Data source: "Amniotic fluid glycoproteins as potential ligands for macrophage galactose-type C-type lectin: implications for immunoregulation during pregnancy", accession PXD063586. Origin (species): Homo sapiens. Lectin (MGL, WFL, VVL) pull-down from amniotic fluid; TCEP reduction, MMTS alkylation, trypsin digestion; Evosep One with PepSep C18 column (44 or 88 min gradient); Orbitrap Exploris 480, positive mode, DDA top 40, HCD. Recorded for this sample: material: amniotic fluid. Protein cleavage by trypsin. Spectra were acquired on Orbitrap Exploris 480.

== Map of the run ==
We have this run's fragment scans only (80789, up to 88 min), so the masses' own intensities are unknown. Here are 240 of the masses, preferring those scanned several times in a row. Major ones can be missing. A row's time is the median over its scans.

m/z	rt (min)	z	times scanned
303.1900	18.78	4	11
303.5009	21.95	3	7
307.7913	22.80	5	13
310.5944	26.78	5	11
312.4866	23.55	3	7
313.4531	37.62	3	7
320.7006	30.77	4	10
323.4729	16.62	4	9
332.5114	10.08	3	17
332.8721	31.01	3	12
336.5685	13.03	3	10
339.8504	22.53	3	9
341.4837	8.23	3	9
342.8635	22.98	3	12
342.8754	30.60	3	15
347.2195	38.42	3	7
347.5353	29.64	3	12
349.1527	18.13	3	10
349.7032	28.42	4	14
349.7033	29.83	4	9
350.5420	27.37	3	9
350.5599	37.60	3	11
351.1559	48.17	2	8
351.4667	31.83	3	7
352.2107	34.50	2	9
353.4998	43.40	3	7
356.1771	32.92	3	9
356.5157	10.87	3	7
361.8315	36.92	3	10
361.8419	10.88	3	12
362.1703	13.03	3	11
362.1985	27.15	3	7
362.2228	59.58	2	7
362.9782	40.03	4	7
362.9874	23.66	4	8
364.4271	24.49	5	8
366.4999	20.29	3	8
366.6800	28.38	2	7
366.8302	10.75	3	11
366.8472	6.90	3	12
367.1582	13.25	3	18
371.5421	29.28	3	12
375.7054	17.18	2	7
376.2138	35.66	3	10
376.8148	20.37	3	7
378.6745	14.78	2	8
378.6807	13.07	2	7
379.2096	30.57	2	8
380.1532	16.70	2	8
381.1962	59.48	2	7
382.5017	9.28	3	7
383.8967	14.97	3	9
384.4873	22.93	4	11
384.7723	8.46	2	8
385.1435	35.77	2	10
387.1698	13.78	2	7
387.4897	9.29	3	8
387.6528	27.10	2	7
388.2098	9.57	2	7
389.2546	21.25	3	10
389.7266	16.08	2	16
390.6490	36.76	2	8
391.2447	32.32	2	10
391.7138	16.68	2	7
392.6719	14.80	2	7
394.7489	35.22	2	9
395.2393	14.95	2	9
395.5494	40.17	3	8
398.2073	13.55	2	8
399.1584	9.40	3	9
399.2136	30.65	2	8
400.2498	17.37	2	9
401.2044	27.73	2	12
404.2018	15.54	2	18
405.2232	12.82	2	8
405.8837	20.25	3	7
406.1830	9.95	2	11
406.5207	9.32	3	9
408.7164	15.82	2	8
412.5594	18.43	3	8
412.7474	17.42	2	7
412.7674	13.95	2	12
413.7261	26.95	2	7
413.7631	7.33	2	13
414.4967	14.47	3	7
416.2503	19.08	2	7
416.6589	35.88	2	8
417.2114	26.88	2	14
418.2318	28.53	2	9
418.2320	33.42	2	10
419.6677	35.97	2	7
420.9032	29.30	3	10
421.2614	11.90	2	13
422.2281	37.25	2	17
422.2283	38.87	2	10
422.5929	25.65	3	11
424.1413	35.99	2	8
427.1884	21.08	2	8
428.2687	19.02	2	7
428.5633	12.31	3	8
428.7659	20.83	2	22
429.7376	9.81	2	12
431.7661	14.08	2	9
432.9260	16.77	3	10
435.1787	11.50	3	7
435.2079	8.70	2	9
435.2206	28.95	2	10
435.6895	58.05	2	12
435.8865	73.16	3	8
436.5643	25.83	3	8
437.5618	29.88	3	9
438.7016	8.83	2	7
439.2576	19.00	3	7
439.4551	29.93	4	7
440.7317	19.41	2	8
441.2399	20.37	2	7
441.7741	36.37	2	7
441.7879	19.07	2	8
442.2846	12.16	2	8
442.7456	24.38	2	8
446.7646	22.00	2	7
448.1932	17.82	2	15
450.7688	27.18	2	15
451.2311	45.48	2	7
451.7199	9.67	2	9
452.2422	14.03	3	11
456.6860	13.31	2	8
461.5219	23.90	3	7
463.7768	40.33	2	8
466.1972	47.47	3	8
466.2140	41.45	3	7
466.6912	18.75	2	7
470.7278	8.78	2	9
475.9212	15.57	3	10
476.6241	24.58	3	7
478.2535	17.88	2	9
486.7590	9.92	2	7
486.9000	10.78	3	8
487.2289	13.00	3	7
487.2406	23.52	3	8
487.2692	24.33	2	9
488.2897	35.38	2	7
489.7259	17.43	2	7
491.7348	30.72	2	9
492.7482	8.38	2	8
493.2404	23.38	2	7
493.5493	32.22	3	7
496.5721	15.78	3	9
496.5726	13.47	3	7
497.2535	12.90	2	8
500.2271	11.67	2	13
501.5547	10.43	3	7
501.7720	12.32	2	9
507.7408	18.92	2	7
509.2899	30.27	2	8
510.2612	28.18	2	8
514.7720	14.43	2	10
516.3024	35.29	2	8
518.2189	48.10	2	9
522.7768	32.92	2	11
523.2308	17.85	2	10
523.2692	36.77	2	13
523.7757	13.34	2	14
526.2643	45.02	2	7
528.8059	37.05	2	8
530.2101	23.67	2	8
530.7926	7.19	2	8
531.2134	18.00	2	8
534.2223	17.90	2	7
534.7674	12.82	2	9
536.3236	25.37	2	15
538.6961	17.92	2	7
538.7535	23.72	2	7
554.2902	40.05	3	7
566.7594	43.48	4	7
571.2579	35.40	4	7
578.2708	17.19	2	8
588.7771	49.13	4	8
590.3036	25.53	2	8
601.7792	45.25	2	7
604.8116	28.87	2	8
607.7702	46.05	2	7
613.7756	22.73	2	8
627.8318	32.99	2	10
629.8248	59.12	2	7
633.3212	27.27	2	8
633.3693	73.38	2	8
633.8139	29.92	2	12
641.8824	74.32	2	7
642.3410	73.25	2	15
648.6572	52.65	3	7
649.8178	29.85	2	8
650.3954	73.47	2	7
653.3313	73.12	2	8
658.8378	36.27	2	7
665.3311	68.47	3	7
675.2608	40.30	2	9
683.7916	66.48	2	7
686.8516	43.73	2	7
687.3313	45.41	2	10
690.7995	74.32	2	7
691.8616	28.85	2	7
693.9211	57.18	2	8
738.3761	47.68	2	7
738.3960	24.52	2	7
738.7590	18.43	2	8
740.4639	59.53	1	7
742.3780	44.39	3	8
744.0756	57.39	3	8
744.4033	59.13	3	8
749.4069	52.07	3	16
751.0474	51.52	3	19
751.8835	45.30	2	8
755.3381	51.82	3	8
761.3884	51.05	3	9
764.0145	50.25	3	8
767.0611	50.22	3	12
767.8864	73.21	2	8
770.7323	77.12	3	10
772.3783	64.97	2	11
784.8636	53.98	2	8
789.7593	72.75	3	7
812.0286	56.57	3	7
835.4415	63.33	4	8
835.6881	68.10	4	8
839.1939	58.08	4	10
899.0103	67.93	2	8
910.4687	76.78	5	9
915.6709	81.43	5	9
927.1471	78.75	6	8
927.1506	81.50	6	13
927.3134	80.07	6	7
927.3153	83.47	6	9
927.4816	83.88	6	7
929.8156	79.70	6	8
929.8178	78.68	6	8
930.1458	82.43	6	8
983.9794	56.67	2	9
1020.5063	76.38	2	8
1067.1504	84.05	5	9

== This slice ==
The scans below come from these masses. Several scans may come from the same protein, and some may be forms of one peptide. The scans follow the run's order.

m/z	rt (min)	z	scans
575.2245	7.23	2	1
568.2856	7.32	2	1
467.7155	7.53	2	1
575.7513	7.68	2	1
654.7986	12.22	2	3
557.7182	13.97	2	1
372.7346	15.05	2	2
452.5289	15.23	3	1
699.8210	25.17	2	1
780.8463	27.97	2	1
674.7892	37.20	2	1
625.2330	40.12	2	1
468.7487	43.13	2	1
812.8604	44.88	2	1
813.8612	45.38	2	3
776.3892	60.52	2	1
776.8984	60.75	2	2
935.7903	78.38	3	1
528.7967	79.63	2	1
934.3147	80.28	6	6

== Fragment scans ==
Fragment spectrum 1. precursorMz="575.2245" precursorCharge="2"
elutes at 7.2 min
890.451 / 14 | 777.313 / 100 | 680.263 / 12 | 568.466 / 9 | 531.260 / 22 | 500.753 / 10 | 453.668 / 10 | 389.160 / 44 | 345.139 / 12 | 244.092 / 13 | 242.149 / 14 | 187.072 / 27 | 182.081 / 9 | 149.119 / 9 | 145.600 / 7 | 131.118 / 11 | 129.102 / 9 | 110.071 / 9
Marked peaks:
531.260 → y7
680.263 → y8
777.313 → y9
389.160 → y9(2+)
187.072 → b2
244.092 → b3
Peptide candidates: {"GEGEPC(mmts)GGGGAGR": 0.90}
Protein: Insulin-like growth factor-binding protein 7 (IGFBP7, Q16270)

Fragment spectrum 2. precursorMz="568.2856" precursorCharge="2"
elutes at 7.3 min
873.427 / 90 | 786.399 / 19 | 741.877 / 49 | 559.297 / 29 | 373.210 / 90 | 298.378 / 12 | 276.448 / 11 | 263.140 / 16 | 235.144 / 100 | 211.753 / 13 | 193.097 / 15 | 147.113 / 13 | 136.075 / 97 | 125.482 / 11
Marked peaks:
147.113 → y1
373.210 → y3
786.399 → y8
873.427 → y9
263.140 → b2
235.144 → a2
136.075 → Imm-Y
Peptide candidates: {"YVSGEAGVPEK": 0.85, "anything else": 0.15}
Protein: Phosphoinositide-3-kinase-interacting protein 1 (PIK3IP1, Q96FE7)

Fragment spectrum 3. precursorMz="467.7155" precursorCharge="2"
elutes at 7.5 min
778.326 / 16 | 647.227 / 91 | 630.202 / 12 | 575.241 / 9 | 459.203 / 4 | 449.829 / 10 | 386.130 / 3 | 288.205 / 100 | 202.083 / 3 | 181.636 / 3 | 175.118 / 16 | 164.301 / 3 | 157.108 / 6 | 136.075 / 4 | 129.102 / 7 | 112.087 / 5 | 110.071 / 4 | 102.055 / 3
Marked peaks:
175.118 → y1
288.205 → y2
778.326 → y6
647.227 → b5
157.108 → y1-H2O
386.130 → b3-NH3
630.202 → b5-NH3
459.203 → parent-NH3(2+)
102.055 → Imm-E
112.087 → Imm-R-NH3
Peptide candidates: {"RPC(mmts)EDLR": 0.95}
Protein: Phosphoinositide-3-kinase-interacting protein 1 (PIK3IP1, Q96FE7)

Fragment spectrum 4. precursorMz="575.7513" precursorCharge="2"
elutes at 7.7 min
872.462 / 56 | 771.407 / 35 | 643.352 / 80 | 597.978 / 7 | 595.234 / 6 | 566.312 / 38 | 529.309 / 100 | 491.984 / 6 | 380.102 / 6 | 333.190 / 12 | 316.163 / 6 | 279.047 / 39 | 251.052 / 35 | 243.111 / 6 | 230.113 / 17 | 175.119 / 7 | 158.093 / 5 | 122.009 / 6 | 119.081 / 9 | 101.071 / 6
Marked peaks:
175.119 → y1
333.190 → y3
529.309 → y5
643.352 → y6
771.407 → y7
872.462 → y8
279.047 → b2
158.093 → y1-NH3
316.163 → y3-NH3
122.009 → a1
251.052 → a2
230.113 → internal TQ
243.111 → internal QN
101.071 → Imm-Q
Peptide candidates: {"C(mmts)ETQNPVSAR": 0.99}
Protein: Cell adhesion molecule CEACAM5 (CEACAM5, P06731)

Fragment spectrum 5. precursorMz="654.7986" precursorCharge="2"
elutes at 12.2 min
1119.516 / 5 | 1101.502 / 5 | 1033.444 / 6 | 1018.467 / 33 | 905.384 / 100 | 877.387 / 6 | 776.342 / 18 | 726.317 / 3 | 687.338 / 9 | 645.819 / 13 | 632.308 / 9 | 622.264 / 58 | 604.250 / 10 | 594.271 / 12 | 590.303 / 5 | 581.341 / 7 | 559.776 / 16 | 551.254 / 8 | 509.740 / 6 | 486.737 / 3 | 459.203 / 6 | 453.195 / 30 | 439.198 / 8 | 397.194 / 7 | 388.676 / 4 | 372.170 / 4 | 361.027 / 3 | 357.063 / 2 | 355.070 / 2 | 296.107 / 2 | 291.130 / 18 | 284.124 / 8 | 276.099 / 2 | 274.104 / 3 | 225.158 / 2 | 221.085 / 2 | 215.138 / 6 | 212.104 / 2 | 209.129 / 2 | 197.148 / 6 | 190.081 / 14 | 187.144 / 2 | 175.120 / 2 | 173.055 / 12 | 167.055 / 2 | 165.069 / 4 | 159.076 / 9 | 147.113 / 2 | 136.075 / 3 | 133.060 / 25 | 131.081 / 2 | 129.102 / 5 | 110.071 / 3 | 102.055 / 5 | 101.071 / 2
Marked peaks: -
Peptide candidates: no peptide assigned

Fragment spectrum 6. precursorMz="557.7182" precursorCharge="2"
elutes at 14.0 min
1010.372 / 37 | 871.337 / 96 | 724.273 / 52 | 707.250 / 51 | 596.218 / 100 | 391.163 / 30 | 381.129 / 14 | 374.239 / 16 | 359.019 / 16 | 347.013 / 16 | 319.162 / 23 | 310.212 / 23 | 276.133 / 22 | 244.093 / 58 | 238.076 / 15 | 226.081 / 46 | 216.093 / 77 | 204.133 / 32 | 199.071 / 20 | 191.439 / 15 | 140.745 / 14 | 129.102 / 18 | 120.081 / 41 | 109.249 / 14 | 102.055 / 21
Marked peaks:
204.133 → y2
319.162 → y3
596.218 → y5
724.273 → y6
871.337 → y7
244.093 → b2
391.163 → b3
129.102 → y1-H2O
707.250 → y6-NH3
226.081 → b2-H2O
276.133 → internal FQ
102.055 → Imm-E
120.081 → Imm-F
Peptide candidates: {"NEFQC(mmts)QDGK": 0.99}
Protein: Low-density lipoprotein receptor (LDLR, P01130)

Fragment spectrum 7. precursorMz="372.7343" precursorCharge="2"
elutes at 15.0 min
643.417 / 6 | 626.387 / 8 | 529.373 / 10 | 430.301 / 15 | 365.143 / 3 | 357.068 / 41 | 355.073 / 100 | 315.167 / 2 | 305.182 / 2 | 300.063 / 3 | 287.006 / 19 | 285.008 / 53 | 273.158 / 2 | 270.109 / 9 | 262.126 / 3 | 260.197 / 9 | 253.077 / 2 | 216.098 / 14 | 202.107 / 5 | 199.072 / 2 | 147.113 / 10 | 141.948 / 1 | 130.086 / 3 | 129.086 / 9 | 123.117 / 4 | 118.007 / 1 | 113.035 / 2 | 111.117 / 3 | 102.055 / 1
Marked peaks:
147.113 → y1
260.197 → y2
430.301 → y4
529.373 → y5
643.417 → y6
216.098 → b2
315.167 → b3
130.086 → y1-NH3
626.387 → y6-NH3
199.072 → b2-NH3
Peptide candidates: {"TNVGILK": 0.85, "anything else": 0.15}

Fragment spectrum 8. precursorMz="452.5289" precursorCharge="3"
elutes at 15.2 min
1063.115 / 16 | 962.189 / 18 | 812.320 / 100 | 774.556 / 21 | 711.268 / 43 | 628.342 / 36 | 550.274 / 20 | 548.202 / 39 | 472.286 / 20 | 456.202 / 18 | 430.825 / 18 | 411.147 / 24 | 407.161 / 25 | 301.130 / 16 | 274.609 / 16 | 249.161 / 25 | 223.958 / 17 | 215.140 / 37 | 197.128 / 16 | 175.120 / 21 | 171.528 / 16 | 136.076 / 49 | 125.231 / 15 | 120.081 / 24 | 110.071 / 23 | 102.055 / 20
Marked peaks:
175.120 → y1
411.147 → y3
548.202 → y4
274.609 → y4(2+)
711.268 → y5
812.320 → y6
456.202 → y7(2+)
215.140 → a2
301.130 → internal YH
102.055 → Imm-E
110.071 → Imm-H
136.076 → Imm-Y
Peptide candidates: {"LEDSVTYHC(mmts)SR": 0.99}
Protein: Complement factor B (CFB, P00751)

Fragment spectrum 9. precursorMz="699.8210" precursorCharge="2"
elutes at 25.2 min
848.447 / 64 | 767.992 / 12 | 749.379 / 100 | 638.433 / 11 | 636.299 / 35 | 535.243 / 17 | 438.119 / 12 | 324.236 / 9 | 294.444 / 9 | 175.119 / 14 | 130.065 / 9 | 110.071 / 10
Marked peaks:
175.119 → y1
535.243 → y5
636.299 → y6
749.379 → y7
848.447 → y8
438.119 → b4
Peptide candidates: {"C(mmts)SSNLVLTGSSER": 0.99}
Protein: Complement C2 (C2, P06681)

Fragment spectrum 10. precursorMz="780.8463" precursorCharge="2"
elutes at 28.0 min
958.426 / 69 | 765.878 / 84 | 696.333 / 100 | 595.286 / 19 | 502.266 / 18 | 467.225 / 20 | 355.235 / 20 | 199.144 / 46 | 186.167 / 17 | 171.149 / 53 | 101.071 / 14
Marked peaks:
467.225 → y3
595.286 → y4
696.333 → y5
958.426 → y7
199.144 → b2
171.149 → a2
101.071 → Imm-Q
Peptide candidates: {"VVEQM(ox)C(mmts)ITQYER": 0.90}
Protein: Major prion protein (PRNP, P04156)

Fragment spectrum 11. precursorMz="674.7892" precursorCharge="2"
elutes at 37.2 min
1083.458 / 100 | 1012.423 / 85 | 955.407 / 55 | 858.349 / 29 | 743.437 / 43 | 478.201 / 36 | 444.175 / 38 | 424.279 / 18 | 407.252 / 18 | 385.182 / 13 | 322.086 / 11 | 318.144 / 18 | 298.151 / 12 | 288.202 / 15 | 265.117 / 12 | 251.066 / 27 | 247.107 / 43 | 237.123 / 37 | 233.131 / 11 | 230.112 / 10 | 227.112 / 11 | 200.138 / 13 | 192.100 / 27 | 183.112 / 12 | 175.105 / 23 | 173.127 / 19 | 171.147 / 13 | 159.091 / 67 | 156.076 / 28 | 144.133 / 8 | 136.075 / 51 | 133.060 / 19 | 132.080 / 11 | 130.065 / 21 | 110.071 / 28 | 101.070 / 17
Marked peaks:
288.202 → y2
858.349 → y6
955.407 → y7
478.201 → y7(2+)
1012.423 → y8
1083.458 → y9
265.117 → b2
247.107 → b2-H2O
318.144 → b3-H2O
237.123 → a2
230.112 → internal TAG
136.075 → Imm-Y
Peptide candidates: {"YTAGPYEC(mmts)EIR picked at isotope +1": 0.99}
Protein: Pregnancy-specific beta-1-glycoprotein 1 (PSG1, P11464) (or a close relative)

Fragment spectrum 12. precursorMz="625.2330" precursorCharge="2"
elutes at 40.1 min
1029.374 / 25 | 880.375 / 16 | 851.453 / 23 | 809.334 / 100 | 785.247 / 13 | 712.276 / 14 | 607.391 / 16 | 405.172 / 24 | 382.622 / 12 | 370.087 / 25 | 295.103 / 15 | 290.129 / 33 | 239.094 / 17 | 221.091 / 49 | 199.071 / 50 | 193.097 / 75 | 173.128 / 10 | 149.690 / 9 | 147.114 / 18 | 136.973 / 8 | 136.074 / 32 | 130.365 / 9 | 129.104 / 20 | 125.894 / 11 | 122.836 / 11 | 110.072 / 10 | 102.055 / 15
Marked peaks:
147.114 → y1
712.276 → y6
809.334 → y7
405.172 → y7(2+)
880.375 → y8
1029.374 → y9
221.091 → b2
370.087 → b3
129.104 → y1-H2O
193.097 → a2
102.055 → Imm-E
136.074 → Imm-Y
Peptide candidates: {"GYC(mmts)APGMEC(mmts)VK": 0.99}
Protein: Insulin-like growth factor-binding protein 7 (IGFBP7, Q16270)

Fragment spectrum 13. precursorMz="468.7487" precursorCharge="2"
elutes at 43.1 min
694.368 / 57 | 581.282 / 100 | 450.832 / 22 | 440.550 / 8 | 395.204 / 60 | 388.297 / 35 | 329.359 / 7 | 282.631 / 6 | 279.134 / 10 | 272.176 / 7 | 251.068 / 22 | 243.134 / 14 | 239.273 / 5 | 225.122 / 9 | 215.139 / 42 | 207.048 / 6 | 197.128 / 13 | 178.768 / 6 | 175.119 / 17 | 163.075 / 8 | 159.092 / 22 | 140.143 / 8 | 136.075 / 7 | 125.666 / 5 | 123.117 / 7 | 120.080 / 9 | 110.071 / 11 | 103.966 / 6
Marked peaks:
175.119 → y1
395.204 → y3
581.282 → y4
694.368 → y5
243.134 → b2
282.631 → y4-NH3(2+)
225.122 → b2-H2O
215.139 → a2
136.075 → Imm-Y
159.092 → Imm-W
Peptide candidates: {"ELLWGYR": 0.40, "EILWGYR": 0.40, "anything else": 0.20}
These differ only by I and L, which have the same mass.
Protein: Platelet glycoprotein 4 (CD36, P16671) (or a close relative), if the peptide is right

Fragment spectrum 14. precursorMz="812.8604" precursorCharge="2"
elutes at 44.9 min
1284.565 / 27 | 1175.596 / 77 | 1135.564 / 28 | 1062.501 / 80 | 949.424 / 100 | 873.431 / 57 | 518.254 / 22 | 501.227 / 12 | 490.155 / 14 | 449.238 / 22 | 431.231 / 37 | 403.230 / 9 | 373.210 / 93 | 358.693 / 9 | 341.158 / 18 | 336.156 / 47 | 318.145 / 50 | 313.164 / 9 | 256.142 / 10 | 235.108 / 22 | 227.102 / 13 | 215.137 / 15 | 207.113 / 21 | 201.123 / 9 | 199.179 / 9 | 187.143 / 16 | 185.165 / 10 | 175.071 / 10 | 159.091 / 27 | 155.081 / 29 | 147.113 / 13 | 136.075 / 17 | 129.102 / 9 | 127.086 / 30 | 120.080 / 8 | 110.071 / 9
Against scan 2, this peptide measures about 489.15 Da heavier. Recurring here: scan 2's y1, y3 and y9.
Marked peaks:
147.113 → y1
373.210 → y3
873.431 → y9
1135.564 → y11
1284.565 → y12
155.081 → b2
341.158 → b3
490.155 → b4
129.102 → y1-H2O
127.086 → a2
313.164 → a3
136.075 → Imm-Y
159.091 → Imm-W
Peptide candidates: {"GPWC(mmts)YVSGEAGVPEK": 0.90}
Protein: Phosphoinositide-3-kinase-interacting protein 1 (PIK3IP1, Q96FE7)

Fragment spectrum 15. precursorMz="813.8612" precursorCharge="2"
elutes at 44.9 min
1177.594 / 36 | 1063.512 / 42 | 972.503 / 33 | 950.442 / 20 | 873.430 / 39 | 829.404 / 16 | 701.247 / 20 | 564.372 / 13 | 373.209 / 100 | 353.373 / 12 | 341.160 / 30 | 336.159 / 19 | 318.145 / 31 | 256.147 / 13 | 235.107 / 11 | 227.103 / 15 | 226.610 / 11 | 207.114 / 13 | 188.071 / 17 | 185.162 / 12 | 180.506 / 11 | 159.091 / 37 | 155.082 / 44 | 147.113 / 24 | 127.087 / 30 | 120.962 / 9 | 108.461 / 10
Marked peaks:
147.113 → y1
373.209 → y3
873.430 → y9
972.503 → y10
155.082 → b2
341.160 → b3
127.087 → a2
227.103 → internal PE
159.091 → Imm-W
Peptide candidates: {"GPWC(mmts)YVSGEAGVPEK picked at isotope +2": 0.90}
Protein: Phosphoinositide-3-kinase-interacting protein 1 (PIK3IP1, Q96FE7)

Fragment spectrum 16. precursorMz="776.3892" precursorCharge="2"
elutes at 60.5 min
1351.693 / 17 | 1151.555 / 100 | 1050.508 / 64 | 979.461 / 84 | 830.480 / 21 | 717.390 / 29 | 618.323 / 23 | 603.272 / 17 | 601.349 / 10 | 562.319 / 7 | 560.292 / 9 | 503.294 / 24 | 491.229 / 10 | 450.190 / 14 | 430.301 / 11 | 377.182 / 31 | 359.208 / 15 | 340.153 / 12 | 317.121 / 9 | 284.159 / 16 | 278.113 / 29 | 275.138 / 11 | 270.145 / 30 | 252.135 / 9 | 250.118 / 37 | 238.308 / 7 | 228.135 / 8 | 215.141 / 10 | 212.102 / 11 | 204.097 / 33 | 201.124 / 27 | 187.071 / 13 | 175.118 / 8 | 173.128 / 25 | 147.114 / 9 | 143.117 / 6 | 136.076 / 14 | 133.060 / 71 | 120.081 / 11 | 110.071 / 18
Marked peaks:
175.118 → y1
503.294 → y4
618.323 → y5
717.390 → y6
830.480 → y7
979.461 → y8
1050.508 → y9
1151.555 → y10
201.124 → b2
270.145 → b3-H2O
173.128 → a2
215.141 → internal LT
Peptide candidates: {"VTSLTAC(mmts)LVDQSLR": 0.90}
Protein: Thy-1 membrane glycoprotein (THY1, P04216)

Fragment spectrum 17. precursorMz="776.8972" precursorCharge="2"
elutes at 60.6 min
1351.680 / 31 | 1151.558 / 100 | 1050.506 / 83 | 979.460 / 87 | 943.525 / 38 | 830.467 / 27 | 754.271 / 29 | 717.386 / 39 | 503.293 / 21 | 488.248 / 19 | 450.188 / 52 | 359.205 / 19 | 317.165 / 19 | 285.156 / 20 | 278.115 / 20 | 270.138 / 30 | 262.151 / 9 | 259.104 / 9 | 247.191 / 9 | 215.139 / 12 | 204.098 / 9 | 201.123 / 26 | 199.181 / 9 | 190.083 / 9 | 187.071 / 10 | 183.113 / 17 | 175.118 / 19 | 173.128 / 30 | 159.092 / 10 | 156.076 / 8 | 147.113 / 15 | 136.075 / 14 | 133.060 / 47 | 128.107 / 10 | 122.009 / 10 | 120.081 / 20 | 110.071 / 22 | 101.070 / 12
Marked peaks:
175.118 → y1
503.293 → y4
717.386 → y6
830.467 → y7
979.460 → y8
1050.506 → y9
1151.558 → y10
1351.680 → y12
201.123 → b2
183.113 → b2-H2O
173.128 → a2
215.139 → internal LT
101.070 → Imm-Q
Peptide candidates: {"VTSLTAC(mmts)LVDQSLR picked at isotope +1": 0.99}
Protein: Thy-1 membrane glycoprotein (THY1, P04216)

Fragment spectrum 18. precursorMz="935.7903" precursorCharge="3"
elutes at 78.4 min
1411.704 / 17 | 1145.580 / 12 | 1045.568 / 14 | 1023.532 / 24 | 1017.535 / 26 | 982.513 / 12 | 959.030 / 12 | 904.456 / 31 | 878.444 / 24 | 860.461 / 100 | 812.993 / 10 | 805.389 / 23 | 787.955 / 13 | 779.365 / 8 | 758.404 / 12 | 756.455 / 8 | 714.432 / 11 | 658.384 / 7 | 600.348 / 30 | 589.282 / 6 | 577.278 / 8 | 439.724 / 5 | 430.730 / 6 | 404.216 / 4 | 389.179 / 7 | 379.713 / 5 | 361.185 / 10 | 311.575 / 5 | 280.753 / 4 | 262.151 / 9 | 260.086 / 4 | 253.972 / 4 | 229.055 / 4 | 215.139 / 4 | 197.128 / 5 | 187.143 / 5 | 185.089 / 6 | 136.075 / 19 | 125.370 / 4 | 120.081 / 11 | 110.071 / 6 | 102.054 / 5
Marked peaks:
600.348 → y5
860.461 → y7
430.730 → y7(2+)
1023.532 → y8
1411.704 → y12
982.513 → b9
1145.580 → b10
577.278 → y9-NH3(2+)
197.128 → internal PV
389.179 → internal PSGF
102.054 → Imm-E
120.081 → Imm-F
136.075 → Imm-Y
Peptide candidates: {"LLQEGQALEYVC(mmts)PSGFYPYPVQTR picked at isotope +1": 0.90}
Protein: Complement factor B (CFB, P00751)

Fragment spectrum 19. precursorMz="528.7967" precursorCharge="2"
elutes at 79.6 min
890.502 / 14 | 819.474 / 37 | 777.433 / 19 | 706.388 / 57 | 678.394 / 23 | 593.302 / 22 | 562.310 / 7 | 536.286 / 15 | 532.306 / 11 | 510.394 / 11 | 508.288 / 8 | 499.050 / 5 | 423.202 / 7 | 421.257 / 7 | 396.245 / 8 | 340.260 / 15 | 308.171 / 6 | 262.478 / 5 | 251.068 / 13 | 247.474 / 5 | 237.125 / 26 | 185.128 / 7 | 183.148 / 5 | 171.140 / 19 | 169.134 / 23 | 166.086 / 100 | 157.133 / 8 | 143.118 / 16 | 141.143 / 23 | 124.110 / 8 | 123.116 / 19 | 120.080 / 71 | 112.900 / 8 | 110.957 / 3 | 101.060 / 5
Marked peaks:
185.128 → b2
421.257 → b4
508.288 → b5
678.394 → b7
157.133 → a2
Peptide candidates: {"LAHVSVATMK": 0.50, "anything else": 0.50}
Protein: Dipeptidase 1 (DPEP1, P16444), if the peptide is right

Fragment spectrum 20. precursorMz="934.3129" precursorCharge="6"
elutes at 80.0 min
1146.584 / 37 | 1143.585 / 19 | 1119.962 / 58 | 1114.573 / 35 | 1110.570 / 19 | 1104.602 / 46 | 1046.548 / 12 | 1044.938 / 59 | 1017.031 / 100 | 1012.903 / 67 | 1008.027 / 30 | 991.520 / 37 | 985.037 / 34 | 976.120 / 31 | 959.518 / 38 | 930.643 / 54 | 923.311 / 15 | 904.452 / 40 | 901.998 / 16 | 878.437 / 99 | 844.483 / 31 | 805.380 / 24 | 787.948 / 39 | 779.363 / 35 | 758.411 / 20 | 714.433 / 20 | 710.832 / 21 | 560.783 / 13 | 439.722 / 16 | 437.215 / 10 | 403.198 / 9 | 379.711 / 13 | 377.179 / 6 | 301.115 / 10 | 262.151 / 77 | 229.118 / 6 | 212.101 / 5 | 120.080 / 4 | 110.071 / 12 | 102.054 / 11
Marked peaks: -
Peptide candidates: none found

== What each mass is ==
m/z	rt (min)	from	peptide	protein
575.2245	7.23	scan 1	GEGEPC(mmts)GGGGAGR	IGFBP7
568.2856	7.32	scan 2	YVSGEAGVPEK	PIK3IP1
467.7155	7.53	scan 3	RPC(mmts)EDLR	PIK3IP1
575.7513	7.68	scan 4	C(mmts)ETQNPVSAR	CEACAM5
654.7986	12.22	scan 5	unknown	-
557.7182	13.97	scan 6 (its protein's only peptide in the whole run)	NEFQC(mmts)QDGK	LDLR (rests on one peptide)
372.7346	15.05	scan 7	TNVGILK	-
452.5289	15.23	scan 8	LEDSVTYHC(mmts)SR	CFB
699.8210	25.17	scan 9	C(mmts)SSNLVLTGSSER	C2
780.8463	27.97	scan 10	VVEQM(ox)C(mmts)ITQYER	PRNP
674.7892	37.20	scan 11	YTAGPYEC(mmts)EIR picked at isotope +1	PSG1 (or a close relative)
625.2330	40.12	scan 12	GYC(mmts)APGMEC(mmts)VK	IGFBP7
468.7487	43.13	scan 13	ELLWGYR (only a guess)	CD36 (or a close relative), if the peptide is right
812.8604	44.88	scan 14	GPWC(mmts)YVSGEAGVPEK	PIK3IP1
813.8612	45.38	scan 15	GPWC(mmts)YVSGEAGVPEK picked at isotope +2	PIK3IP1
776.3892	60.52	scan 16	VTSLTAC(mmts)LVDQSLR	THY1
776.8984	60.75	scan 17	VTSLTAC(mmts)LVDQSLR picked at isotope +1	THY1
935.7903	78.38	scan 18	LLQEGQALEYVC(mmts)PSGFYPYPVQTR picked at isotope +1	CFB
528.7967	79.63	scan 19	LAHVSVATMK (uncertain)	DPEP1, if the peptide is right
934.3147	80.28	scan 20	unknown	-

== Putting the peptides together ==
- Scans 1 and 12: 2 peptides of Insulin-like growth factor-binding protein 7 (IGFBP7, Q16270). These scans cover residues 66-89 of its 282 residues.
- Scans 2, 3, 14 and 15: 3 peptides of Phosphoinositide-3-kinase-interacting protein 1 (PIK3IP1, Q96FE7). These scans cover residues 79-100 of its 263 residues.
- Scans 8 and 18: 2 peptides of Complement factor B (CFB, P00751). These scans cover residues 51-74 and 183-193 of its 764 residues.